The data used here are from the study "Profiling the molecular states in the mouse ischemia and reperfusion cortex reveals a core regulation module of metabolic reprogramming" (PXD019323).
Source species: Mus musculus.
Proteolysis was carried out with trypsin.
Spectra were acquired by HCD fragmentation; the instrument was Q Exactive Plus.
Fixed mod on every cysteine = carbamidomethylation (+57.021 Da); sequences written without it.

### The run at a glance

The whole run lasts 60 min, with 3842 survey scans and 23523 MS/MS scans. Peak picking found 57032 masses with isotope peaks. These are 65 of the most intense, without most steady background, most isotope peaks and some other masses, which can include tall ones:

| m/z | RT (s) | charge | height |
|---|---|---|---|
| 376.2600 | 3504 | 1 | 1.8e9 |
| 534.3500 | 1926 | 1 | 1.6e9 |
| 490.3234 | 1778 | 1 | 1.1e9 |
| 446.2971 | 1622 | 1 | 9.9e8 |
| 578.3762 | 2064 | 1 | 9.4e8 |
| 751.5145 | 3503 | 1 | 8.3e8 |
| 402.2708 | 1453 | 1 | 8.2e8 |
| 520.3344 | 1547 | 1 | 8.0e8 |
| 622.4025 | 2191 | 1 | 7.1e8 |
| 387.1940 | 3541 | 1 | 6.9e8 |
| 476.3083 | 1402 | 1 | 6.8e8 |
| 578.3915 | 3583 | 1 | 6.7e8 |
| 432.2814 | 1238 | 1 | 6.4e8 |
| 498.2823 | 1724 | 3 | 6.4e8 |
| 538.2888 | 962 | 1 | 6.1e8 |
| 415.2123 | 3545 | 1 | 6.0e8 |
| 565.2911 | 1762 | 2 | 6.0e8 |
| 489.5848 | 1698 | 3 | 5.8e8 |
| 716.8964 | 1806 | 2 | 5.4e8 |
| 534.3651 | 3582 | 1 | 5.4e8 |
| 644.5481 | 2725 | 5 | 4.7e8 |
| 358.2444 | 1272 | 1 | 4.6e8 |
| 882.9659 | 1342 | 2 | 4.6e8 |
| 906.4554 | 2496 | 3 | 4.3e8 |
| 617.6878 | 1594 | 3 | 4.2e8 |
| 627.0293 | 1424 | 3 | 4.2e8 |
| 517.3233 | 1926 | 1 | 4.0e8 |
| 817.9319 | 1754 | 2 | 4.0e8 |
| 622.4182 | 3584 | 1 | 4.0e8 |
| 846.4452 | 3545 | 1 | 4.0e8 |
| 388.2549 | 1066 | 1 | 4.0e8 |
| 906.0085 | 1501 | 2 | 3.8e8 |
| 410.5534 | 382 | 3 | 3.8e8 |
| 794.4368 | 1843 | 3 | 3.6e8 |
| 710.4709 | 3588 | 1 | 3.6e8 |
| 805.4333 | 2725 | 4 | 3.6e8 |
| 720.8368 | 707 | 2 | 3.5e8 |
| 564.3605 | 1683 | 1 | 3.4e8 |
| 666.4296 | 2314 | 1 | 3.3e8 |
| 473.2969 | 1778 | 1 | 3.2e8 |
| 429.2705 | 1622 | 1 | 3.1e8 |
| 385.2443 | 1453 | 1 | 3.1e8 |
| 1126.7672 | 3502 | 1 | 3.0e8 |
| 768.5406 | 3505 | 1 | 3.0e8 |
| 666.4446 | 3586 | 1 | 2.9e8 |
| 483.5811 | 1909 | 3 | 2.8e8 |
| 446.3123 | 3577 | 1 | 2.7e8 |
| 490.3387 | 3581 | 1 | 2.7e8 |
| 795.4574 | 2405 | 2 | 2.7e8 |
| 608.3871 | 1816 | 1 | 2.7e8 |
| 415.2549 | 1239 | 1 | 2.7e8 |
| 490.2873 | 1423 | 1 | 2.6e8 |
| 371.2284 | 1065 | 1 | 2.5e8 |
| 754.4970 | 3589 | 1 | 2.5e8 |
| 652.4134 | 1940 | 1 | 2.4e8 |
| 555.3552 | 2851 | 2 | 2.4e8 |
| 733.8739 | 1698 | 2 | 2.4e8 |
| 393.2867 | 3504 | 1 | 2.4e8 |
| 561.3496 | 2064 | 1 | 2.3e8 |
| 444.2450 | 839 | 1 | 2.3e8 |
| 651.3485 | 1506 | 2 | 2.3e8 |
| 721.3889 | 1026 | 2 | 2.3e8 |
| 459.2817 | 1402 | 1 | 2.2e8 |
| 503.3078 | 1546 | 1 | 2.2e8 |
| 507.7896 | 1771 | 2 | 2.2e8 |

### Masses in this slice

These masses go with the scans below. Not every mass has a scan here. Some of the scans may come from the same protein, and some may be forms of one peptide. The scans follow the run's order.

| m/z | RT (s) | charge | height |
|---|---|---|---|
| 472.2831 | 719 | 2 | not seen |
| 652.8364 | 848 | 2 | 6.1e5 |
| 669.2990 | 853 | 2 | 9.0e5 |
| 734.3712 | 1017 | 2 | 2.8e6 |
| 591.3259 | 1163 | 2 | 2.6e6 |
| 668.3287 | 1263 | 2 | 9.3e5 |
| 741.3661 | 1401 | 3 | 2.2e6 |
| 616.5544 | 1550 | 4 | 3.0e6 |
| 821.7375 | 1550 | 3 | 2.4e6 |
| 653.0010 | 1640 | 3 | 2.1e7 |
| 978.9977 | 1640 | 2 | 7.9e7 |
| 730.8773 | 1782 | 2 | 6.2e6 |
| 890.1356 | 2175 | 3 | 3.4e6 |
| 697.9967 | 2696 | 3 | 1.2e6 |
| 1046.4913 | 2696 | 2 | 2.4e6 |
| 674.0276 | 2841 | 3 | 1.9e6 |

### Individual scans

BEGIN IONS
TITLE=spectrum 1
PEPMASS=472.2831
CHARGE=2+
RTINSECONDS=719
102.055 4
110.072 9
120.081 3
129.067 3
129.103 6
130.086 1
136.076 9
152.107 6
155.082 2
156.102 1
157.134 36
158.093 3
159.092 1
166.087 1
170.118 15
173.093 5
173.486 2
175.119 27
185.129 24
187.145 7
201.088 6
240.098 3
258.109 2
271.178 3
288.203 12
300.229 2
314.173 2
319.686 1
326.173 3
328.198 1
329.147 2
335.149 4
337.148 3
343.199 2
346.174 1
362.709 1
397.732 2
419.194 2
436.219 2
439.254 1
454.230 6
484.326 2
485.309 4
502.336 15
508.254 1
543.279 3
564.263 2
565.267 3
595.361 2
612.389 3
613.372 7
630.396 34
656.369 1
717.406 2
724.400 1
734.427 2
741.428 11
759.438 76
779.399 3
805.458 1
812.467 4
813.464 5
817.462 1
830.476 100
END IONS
Possible sequences:
1. IAEQK[hydroxyisobutyryl]LR (confidence 90%)
Source protein: Small glutamine-rich tetratricopeptide repeat-containing protein beta (Sgtb, Q8VD33) (or a close relative)
Annotation: 102.055 Imm-E, 157.134 a2, 158.093 y1-NH3, 173.093 int AE-CO, 175.119 y1, 185.129 b2, 201.088 int AE, 240.098 int EQ-H2O, 258.109 int EQ, 271.178 y2-NH3, 288.203 y2, 314.173 b3, 329.147 int AEQ, 343.199 int QK[hydroxyisobutyryl], 484.326 y3-H2O, 485.309 y3-NH3, 502.336 y3, 543.279 int AEQK[hydroxyisobutyryl], 612.389 y4-H2O, 613.372 y4-NH3, 630.396 y4, 656.369 b5, 741.428 y5-H2O, 759.438 y5, 812.467 y6-H2O, 830.476 y6

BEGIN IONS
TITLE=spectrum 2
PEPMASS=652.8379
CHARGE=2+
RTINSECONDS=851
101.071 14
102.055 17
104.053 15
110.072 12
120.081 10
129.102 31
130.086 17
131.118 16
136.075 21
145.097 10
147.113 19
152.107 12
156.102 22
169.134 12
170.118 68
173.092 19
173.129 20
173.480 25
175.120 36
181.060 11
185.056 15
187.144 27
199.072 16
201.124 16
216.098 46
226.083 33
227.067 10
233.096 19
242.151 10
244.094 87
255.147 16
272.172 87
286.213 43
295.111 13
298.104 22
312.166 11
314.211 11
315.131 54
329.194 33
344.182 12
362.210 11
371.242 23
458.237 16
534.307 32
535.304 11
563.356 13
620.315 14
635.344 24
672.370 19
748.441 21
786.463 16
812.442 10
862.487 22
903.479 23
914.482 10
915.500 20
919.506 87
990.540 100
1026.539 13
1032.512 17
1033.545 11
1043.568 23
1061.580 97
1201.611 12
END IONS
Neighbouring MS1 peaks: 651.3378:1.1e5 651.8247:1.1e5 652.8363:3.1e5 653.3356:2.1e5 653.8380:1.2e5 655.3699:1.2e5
Possible sequences:
1. NEAAGNK[hydroxyisobutyryl]YVPR (confidence 90%)
Source protein: Tubulin beta-2A chain (Tubb2a, Q7TMM9)
Annotation: 102.055 Imm-E, 136.075 Imm-Y, 175.120 y1, 216.098 a2, 226.083 b2-H2O, 227.067 b2-NH3, 244.094 b2, 255.147 y2-NH3, 272.172 y2, 298.104 b3-NH3, 315.131 b3, 371.242 y3, 534.307 y4, 748.441 y5, 862.487 y6, 919.506 y7, 990.540 y8, 1061.580 y9

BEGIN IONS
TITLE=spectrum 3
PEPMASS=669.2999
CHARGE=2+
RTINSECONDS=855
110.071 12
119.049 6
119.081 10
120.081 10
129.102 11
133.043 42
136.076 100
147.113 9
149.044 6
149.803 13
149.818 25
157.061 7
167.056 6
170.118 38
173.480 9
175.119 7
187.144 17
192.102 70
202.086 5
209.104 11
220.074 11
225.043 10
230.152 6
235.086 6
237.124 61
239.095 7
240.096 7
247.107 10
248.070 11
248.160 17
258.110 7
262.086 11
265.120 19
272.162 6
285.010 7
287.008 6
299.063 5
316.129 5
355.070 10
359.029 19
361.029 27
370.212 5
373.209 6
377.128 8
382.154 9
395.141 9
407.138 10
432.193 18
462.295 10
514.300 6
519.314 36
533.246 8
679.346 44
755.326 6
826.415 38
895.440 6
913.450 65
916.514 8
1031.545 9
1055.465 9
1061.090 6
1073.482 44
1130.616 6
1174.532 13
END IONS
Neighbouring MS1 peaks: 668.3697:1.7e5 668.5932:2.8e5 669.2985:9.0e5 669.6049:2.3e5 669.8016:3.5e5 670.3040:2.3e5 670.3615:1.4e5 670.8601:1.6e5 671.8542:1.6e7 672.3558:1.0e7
Possible sequences:
1. YTCSFCGK[hydroxyisobutyryl]TK (confidence 90%)
Source protein: Large ribosomal subunit protein eL43 (Rpl37a, P61514)
Annotation: 120.081 Imm-F, 129.102 y1-H2O, 133.043 Imm-C(cam), 136.076 Imm-Y, 147.113 y1, 220.074 int CS-CO, 230.152 y2-H2O, 237.124 a2, 247.107 b2-H2O, 248.070 int CS, 248.160 y2, 262.086 int TC, 265.120 b2, 272.162 int GK[hydroxyisobutyryl], 373.209 int GK[hydroxyisobutyryl]T, 377.128 int CSF-H2O, 395.141 int CSF, 407.138 b3-H2O, 432.193 int CGK[hydroxyisobutyryl], 462.295 y3, 519.314 y4, 679.346 y5, 826.415 y6, 895.440 y7-H2O, 913.450 y7, 1055.465 y8-H2O, 1073.482 y8, 1174.532 y9

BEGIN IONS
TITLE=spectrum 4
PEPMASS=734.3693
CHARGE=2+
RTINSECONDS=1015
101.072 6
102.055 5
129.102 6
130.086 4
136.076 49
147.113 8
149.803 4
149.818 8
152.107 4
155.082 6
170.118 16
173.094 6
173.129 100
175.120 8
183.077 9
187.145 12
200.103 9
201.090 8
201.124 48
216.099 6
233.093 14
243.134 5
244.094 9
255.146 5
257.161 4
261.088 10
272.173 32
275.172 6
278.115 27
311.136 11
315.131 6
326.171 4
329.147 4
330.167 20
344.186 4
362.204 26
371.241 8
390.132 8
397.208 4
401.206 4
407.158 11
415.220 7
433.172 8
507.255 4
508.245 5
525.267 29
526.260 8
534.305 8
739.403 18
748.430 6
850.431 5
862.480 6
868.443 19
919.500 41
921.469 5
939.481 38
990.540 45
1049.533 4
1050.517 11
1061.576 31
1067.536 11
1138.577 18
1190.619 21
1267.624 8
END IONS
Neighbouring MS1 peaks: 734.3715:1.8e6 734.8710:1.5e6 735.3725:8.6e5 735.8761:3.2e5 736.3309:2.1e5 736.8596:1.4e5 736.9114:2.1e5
Compared with scan 2, this peptide measures about 163.06 Da heavier. Recurring here: scan 2's y2, y3, y4, y5, y6, y7, y8 and y9. Moved by the same mass: that scan's b2 to 407.158 (b3 here).
Possible sequences:
1. YNEAAGNK[hydroxyisobutyryl]YVPR (confidence 90%)
Source protein: Tubulin beta-2A chain (Tubb2a, Q7TMM9)
Annotation: 102.055 Imm-E, 136.076 Imm-Y, 175.120 y1, 200.103 int AAG, 255.146 y2-NH3, 261.088 b2-NH3, 272.173 y2, 278.115 b2, 315.131 int NEA, 329.147 int EAAG, 371.241 y3, 390.132 b3-NH3, 407.158 b3, 534.305 y4, 748.430 y5, 862.480 y6, 919.500 y7, 990.540 y8, 1061.576 y9, 1190.619 y10

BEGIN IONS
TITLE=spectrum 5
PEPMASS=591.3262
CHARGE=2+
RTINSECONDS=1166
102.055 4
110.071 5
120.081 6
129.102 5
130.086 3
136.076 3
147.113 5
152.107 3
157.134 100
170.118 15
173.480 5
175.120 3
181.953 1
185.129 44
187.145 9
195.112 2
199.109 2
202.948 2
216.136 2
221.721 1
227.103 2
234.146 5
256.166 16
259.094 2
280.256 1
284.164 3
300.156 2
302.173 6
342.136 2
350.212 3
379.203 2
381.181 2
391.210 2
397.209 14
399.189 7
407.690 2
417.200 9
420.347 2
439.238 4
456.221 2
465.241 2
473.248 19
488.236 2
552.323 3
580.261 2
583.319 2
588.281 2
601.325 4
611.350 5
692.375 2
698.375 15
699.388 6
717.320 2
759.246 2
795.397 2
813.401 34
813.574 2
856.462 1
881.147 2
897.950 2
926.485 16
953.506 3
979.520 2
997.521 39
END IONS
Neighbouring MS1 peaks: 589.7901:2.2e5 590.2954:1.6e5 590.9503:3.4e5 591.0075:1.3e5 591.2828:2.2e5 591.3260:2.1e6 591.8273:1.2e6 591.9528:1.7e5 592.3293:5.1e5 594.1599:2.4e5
Possible sequences:
1. AIAIDSK[hydroxyisobutyryl]YSK (confidence 90%)
Source protein: Small glutamine-rich tetratricopeptide repeat-containing protein beta (Sgtb, Q8VD33)
Annotation: 129.102 y1-H2O, 130.086 y1-NH3, 136.076 Imm-Y, 147.113 y1, 157.134 a2, 185.129 b2, 216.136 y2-H2O, 234.146 y2, 256.166 b3, 284.164 int SK[hydroxyisobutyryl]-H2O, 300.156 int AID, 302.173 int SK[hydroxyisobutyryl], 379.203 y3-H2O, 397.209 y3, 399.189 int DSK[hydroxyisobutyryl]-H2O, 417.200 int DSK[hydroxyisobutyryl], 580.261 int DSK[hydroxyisobutyryl]Y, 698.375 y5, 795.397 y6-H2O, 813.401 y6, 926.485 y7, 979.520 y8-H2O, 997.521 y8

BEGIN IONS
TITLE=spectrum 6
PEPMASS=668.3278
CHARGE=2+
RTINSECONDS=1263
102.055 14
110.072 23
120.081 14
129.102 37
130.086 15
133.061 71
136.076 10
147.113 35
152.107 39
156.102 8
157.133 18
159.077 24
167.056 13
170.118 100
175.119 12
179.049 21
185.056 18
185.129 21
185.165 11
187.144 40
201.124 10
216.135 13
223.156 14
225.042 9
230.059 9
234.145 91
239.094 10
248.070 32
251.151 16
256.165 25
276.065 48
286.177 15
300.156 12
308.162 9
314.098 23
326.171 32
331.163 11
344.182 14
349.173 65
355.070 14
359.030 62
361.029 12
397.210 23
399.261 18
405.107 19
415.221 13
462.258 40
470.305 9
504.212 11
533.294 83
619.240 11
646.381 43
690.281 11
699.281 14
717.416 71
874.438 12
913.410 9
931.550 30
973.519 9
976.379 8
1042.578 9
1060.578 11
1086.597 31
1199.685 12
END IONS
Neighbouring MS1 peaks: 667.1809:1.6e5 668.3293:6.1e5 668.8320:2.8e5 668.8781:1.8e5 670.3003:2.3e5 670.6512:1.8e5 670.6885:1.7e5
Possible sequences:
1. DCEK[hydroxyisobutyryl]AIAIDSK (confidence 90%)
Source protein: Small glutamine-rich tetratricopeptide repeat-containing protein beta (Sgtb, Q8VD33)
Annotation: 102.055 Imm-E, 129.102 y1-H2O, 130.086 y1-NH3, 147.113 y1, 157.133 int AI-CO, 185.129 int AI, 216.135 y2-H2O, 234.145 y2, 248.070 a2, 256.165 int AIA, 276.065 b2, 286.177 int K[hydroxyisobutyryl]A, 300.156 int AID, 326.171 int EK[hydroxyisobutyryl]-H2O, 331.163 y3-H2O, 344.182 int EK[hydroxyisobutyryl], 349.173 y3, 397.210 int EK[hydroxyisobutyryl]A-H2O, 399.261 int K[hydroxyisobutyryl]AI, 405.107 b3, 415.221 int EK[hydroxyisobutyryl]A, 462.258 y4, 504.212 int CEK[hydroxyisobutyryl], 533.294 y5, 619.240 b4, 646.381 y6, 690.281 b5, 717.416 y7, 931.550 y8, 1042.578 y9-H2O

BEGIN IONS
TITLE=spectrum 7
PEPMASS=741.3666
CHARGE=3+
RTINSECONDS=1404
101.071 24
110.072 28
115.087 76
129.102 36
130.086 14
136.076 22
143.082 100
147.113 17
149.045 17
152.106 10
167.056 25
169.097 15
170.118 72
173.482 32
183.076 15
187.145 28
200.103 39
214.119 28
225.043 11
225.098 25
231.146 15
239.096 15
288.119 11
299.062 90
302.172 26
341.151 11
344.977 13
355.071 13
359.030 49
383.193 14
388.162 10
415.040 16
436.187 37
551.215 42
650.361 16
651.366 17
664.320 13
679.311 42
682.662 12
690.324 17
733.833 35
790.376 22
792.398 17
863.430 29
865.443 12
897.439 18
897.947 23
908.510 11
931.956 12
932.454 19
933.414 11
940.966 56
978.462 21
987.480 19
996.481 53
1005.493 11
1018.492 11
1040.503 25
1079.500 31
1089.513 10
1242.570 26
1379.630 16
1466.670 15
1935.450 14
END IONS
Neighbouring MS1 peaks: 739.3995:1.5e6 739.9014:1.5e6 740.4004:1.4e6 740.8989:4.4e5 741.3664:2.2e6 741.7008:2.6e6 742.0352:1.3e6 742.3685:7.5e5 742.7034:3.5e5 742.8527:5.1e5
Possible sequences:
1. AAAQSK[hydroxyisobutyryl]LSHYTDAIKDCEK (confidence 90%)
Source protein: Small glutamine-rich tetratricopeptide repeat-containing protein beta (Sgtb, Q8VD33)
Annotation: 101.071 Imm-Q, 110.072 Imm-H, 115.087 a2, 129.102 y1-H2O, 130.086 y1-NH3, 136.076 Imm-Y, 143.082 b2, 147.113 y1, 200.103 int AQ, 214.119 b3, 225.098 int SH, 288.119 int TDA, 302.172 int SK[hydroxyisobutyryl], 388.162 int SHY, 436.187 y3, 551.215 y4, 679.311 y5, 690.324 y11++, 733.833 y12++, 790.376 y13++, 792.398 y6, 863.430 y7, 897.439 y14++, 897.947 y14++ iso1, 931.956 y15-H2O++, 932.454 y15-NH3++, 940.966 y15++, 978.462 y8, 996.481 y16-NH3++, 1040.503 y17++, 1079.500 y9, 1242.570 y10, 1379.630 y11, 1466.670 y12

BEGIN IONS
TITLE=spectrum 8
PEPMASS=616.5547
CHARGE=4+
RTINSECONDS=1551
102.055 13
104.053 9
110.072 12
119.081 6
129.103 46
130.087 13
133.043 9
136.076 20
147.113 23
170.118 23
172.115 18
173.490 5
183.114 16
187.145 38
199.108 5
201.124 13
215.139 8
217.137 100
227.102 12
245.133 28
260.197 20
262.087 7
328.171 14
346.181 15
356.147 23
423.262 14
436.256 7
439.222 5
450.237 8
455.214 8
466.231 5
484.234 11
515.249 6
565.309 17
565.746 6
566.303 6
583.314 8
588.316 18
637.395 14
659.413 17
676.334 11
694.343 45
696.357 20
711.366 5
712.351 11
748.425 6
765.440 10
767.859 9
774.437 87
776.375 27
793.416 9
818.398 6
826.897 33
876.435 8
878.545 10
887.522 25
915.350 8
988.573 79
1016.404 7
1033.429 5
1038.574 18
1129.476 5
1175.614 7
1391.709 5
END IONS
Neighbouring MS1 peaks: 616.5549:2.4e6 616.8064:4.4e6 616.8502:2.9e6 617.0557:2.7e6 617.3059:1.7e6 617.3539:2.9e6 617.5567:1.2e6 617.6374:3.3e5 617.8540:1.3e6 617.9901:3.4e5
Possible sequences:
1. EVKPEEVTCSEHCLQK[hydroxyisobutyryl]YLK (confidence 90%)
Source protein: Mitochondrial import inner membrane translocase subunit Tim9 (Timm9, Q9WV98)
Annotation: 102.055 a1, 110.072 Imm-H, 129.103 y1-H2O, 130.087 y1-NH3, 133.043 Imm-C(cam), 136.076 Imm-Y, 147.113 y1, 201.124 a2, 260.197 y2, 356.147 int PEE, 423.262 y3, 436.256 b4-H2O, 455.214 int PEEV, 565.309 b5-H2O, 583.314 b5, 588.316 y8++, 637.395 y4, 694.343 b6-H2O, 696.357 y10++, 712.351 b6, 748.425 y5-NH3, 765.440 y5, 767.859 y11-NH3++, 776.375 y11++, 793.416 b7-H2O, 818.398 y12-NH3++, 826.897 y12++, 876.435 y13++, 878.545 y6, 1038.574 y7, 1175.614 y8, 1391.709 y10

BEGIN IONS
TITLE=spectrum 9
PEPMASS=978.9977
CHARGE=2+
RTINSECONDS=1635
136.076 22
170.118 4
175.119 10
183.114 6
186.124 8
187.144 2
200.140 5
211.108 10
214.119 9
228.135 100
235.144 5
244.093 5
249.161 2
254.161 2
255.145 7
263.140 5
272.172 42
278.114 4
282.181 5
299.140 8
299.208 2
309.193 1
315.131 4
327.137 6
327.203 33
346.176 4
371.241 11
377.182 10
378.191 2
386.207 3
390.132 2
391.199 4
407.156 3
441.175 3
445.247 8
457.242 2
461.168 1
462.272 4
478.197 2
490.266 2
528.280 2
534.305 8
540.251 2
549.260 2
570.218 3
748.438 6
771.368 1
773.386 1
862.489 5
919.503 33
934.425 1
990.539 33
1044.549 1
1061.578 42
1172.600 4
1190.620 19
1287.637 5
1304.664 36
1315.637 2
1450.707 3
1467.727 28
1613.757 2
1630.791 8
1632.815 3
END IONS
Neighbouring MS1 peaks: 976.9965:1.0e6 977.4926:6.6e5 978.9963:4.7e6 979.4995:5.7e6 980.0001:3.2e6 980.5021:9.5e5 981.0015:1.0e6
Compared with scan 4, the neutral mass is about 489.26 Da heavier. Shared peaks include that scan's y2, y3, y4, y5, y7, y8, y9 and y10.
Possible sequences:
1. INVYYNEAAGNK[hydroxyisobutyryl]YVPR (confidence 90%)
Source protein: Tubulin beta-2A chain (Tubb2a, Q7TMM9)
Annotation: 136.076 Imm-Y, 175.119 y1, 186.124 int NV-CO, 200.140 a2, 211.108 b2-NH3, 214.119 int NV, 228.135 b2, 235.144 int VY-CO, 244.093 int NE, 254.161 y2-H2O, 255.145 y2-NH3, 263.140 int VY, 272.172 y2, 278.114 int YN, 299.140 int YY-CO, 299.208 a3, 309.193 b3-H2O, 315.131 int NEA, 327.137 int YY, 327.203 b3, 371.241 y3, 377.182 int NVY, 386.207 int GNK[hydroxyisobutyryl], 407.156 int YNE, 441.175 int YYN, 457.242 int AGNK[hydroxyisobutyryl], 462.272 a4, 478.197 int YNEA, 490.266 b4, 534.305 y4, 540.251 int NVYY, 570.218 int YYNE, 748.438 y5, 919.503 y7, 990.539 y8, 1044.549 y9-NH3, 1061.578 y9, 1172.600 y10-H2O, 1190.620 y10, 1287.637 y11-NH3, 1304.664 y11, 1450.707 y12-NH3, 1467.727 y12, 1613.757 y13-NH3, 1630.791 y13

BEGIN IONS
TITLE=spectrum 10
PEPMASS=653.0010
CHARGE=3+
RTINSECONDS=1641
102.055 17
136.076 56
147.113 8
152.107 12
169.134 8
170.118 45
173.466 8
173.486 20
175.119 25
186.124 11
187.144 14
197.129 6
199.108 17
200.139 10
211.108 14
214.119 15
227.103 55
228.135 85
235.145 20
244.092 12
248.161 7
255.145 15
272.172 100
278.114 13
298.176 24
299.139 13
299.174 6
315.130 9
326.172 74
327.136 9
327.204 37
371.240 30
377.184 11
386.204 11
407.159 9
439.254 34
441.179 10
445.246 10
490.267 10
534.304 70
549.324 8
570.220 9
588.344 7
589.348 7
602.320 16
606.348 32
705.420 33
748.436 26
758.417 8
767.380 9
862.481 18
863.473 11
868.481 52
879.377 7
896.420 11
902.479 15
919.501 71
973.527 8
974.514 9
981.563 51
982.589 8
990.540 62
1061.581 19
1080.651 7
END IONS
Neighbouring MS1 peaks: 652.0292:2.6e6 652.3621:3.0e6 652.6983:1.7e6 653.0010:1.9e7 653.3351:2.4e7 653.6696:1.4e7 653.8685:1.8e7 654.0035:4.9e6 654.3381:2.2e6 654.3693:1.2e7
Same neutral mass as scan 9, at another charge and at about the same time. Recurring here: that scan's y1, y2, y3, y4, y5, y7, y8 and y9.
Possible sequences:
1. INVYYNEAAGNK[hydroxyisobutyryl]YVPR (confidence 90%)
Source protein: Tubulin beta-2A chain (Tubb2a, Q7TMM9)
Annotation: 102.055 Imm-E, 136.076 Imm-Y, 169.134 int VP-CO, 175.119 y1, 186.124 y3++, 197.129 int VP, 200.139 a2, 211.108 b2-NH3, 214.119 int NV, 228.135 b2, 244.092 int NE, 255.145 y2-NH3, 272.172 y2, 278.114 int YN, 299.139 int YY-CO, 315.130 int NEA, 327.136 int YY, 327.204 b3, 371.240 y3, 377.184 int NVY, 386.204 int GNK[hydroxyisobutyryl], 407.159 int YNE, 441.179 int YYN, 490.267 b4, 534.304 y4, 570.220 int YYNE, 748.436 y5, 767.380 b6, 862.481 y6, 896.420 b7, 902.479 y7-NH3, 919.501 y7, 990.540 y8, 1061.581 y9

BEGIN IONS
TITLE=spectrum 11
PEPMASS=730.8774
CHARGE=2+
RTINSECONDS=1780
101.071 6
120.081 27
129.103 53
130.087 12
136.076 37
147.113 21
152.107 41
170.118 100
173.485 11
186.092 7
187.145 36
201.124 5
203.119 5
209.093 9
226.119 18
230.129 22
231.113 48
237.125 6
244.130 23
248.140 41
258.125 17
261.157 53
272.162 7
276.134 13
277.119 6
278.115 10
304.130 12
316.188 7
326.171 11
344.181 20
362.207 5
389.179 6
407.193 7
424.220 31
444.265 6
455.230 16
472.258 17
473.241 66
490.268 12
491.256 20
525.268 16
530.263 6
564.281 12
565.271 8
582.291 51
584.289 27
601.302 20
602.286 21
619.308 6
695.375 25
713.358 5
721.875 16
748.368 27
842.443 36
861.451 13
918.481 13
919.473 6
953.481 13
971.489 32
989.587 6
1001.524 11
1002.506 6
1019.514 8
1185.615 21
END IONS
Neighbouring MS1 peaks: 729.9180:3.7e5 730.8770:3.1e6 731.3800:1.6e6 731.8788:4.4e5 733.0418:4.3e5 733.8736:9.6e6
Possible sequences:
1. QFK[hydroxyisobutyryl]EFLGTYNK (confidence 90%)
Source protein: Mitochondrial import inner membrane translocase subunit Tim9 (Timm9, Q9WV98)
Annotation: 101.071 a1, 120.081 Imm-F, 129.103 y1-H2O, 130.087 y1-NH3, 136.076 Imm-Y, 147.113 y1, 244.130 y2-NH3, 248.140 a2, 258.125 b2-H2O, 261.157 y2, 272.162 int LGT, 276.134 b2, 277.119 int EF, 278.115 int YN, 316.188 int K[hydroxyisobutyryl]E-CO, 326.171 int K[hydroxyisobutyryl]E-H2O, 344.181 int K[hydroxyisobutyryl]E, 362.207 int FK[hydroxyisobutyryl], 407.193 y3-NH3, 424.220 y3, 472.258 b3-H2O, 473.241 b3-NH3, 490.268 b3, 525.268 y4, 564.281 y5-H2O, 582.291 y5, 601.302 b4-H2O, 602.286 b4-NH3, 619.308 b4, 695.375 y6, 721.875 p-H2O++, 748.368 b5-H2O, 842.443 y7, 861.451 b6-H2O, 918.481 b7-H2O, 953.481 y8-H2O, 971.489 y8, 1019.514 b8-H2O, 1185.615 y9

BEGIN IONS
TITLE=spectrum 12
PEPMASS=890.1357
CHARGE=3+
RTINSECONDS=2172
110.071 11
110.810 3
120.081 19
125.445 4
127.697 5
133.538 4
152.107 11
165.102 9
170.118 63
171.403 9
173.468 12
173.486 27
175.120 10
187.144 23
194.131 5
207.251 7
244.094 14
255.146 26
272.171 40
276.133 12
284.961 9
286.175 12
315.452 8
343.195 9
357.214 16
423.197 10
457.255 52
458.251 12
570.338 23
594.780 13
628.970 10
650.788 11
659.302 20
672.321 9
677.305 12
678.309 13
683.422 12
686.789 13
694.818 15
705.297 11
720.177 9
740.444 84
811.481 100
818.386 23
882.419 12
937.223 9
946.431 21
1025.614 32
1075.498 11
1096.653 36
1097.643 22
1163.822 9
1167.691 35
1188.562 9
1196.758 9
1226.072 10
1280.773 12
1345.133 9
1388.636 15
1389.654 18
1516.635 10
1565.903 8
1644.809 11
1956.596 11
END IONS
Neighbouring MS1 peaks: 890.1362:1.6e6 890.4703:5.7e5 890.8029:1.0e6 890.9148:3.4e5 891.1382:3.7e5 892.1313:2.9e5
Possible sequences:
1. FQEYHIQQNEALAAK[hydroxyisobutyryl]AGLLGQPR (confidence 90%)
Source protein: Mitochondrial import inner membrane translocase subunit Tim9 (Timm9, Q9WV98)
Annotation: 110.071 Imm-H, 120.081 Imm-F, 175.120 y1, 244.094 int NE, 255.146 y2-NH3, 272.171 y2, 276.133 b2, 286.175 int AK[hydroxyisobutyryl], 357.214 int AAK[hydroxyisobutyryl], 457.255 y4, 570.338 y5, 594.780 b9++, 650.788 b10-NH3++, 659.302 b10++, 677.305 a5, 683.422 y6, 694.818 b11++, 705.297 b5, 740.444 y7, 811.481 y8, 818.386 b6, 1025.614 y9, 1096.653 y10, 1167.691 y11, 1280.773 y12, 1388.636 b11

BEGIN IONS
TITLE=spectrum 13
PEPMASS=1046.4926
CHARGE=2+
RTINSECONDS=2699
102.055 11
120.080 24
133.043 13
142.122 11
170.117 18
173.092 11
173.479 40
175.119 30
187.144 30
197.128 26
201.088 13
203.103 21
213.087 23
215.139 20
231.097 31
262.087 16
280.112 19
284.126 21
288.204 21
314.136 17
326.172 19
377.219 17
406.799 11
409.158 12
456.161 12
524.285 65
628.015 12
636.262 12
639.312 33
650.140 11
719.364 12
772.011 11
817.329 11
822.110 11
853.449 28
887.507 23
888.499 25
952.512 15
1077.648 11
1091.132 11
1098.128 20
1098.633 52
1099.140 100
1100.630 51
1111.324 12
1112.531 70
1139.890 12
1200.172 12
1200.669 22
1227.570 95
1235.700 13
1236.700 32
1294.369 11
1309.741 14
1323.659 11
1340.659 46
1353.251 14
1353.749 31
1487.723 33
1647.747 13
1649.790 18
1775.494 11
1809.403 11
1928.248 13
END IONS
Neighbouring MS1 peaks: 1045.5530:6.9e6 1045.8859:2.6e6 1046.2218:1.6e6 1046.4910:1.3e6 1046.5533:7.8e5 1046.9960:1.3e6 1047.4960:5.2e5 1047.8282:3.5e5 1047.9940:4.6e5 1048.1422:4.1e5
Possible sequences:
1. LTETCFLDCVK[hydroxyisobutyryl]DFTTR (confidence 90%)
Source protein: Mitochondrial import inner membrane translocase subunit Tim9 (Timm9, Q9WV98)
Annotation: 102.055 Imm-E, 120.080 Imm-F, 133.043 Imm-C(cam), 175.119 y1, 187.144 a2, 197.128 b2-H2O, 215.139 b2, 326.172 b3-H2O, 377.219 y3, 409.158 int TCF, 524.285 y4, 639.312 y5, 853.449 y6, 952.512 y7, 1112.531 y8, 1227.570 y9, 1340.659 y10, 1487.723 y11, 1647.747 y12

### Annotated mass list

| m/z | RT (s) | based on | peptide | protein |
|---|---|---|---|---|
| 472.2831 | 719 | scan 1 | IAEQK[hydroxyisobutyryl]LR | Sgtb (or a close relative) |
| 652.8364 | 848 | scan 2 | NEAAGNK[hydroxyisobutyryl]YVPR | Tubb2a |
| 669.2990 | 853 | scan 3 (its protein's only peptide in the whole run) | YTCSFCGK[hydroxyisobutyryl]TK | Rpl37a (rests on one peptide) |
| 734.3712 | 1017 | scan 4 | YNEAAGNK[hydroxyisobutyryl]YVPR | Tubb2a |
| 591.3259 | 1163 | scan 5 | AIAIDSK[hydroxyisobutyryl]YSK | Sgtb |
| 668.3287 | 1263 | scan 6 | DCEK[hydroxyisobutyryl]AIAIDSK | Sgtb |
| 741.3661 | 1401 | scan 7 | AAAQSK[hydroxyisobutyryl]LSHYTDAIKDCEK | Sgtb |
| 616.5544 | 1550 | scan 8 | EVKPEEVTCSEHCLQK[hydroxyisobutyryl]YLK | Timm9 |
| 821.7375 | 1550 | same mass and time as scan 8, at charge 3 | EVKPEEVTCSEHCLQK[hydroxyisobutyryl]YLK | Timm9 |
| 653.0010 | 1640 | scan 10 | INVYYNEAAGNK[hydroxyisobutyryl]YVPR | Tubb2a |
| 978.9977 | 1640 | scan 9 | INVYYNEAAGNK[hydroxyisobutyryl]YVPR | Tubb2a |
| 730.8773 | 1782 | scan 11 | QFK[hydroxyisobutyryl]EFLGTYNK | Timm9 |
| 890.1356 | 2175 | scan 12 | FQEYHIQQNEALAAK[hydroxyisobutyryl]AGLLGQPR | Timm9 |
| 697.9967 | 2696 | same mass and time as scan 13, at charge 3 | LTETCFLDCVK[hydroxyisobutyryl]DFTTR | Timm9 |
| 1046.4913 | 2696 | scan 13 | LTETCFLDCVK[hydroxyisobutyryl]DFTTR | Timm9 |
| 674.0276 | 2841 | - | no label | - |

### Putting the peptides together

- Scans 1, 5, 6 and 7: 4 peptides of Small glutamine-rich tetratricopeptide repeat-containing protein beta (Sgtb, Q8VD33). These scans cover residues 126-154 and 195-201 of its 304 residues. 1 of the peptides could also come from a close relative.
- Scans 2, 4, 9 and 10: 3 peptides of Tubulin beta-2A chain (Tubb2a, Q7TMM9). These scans cover residues 47-62 of its 445 residues.
- Scans 8, 11, 12 and 13: 4 peptides of Mitochondrial import inner membrane translocase subunit Tim9 (Timm9, Q9WV98). These scans cover residues 13-58 and 67-89 of its 89 residues.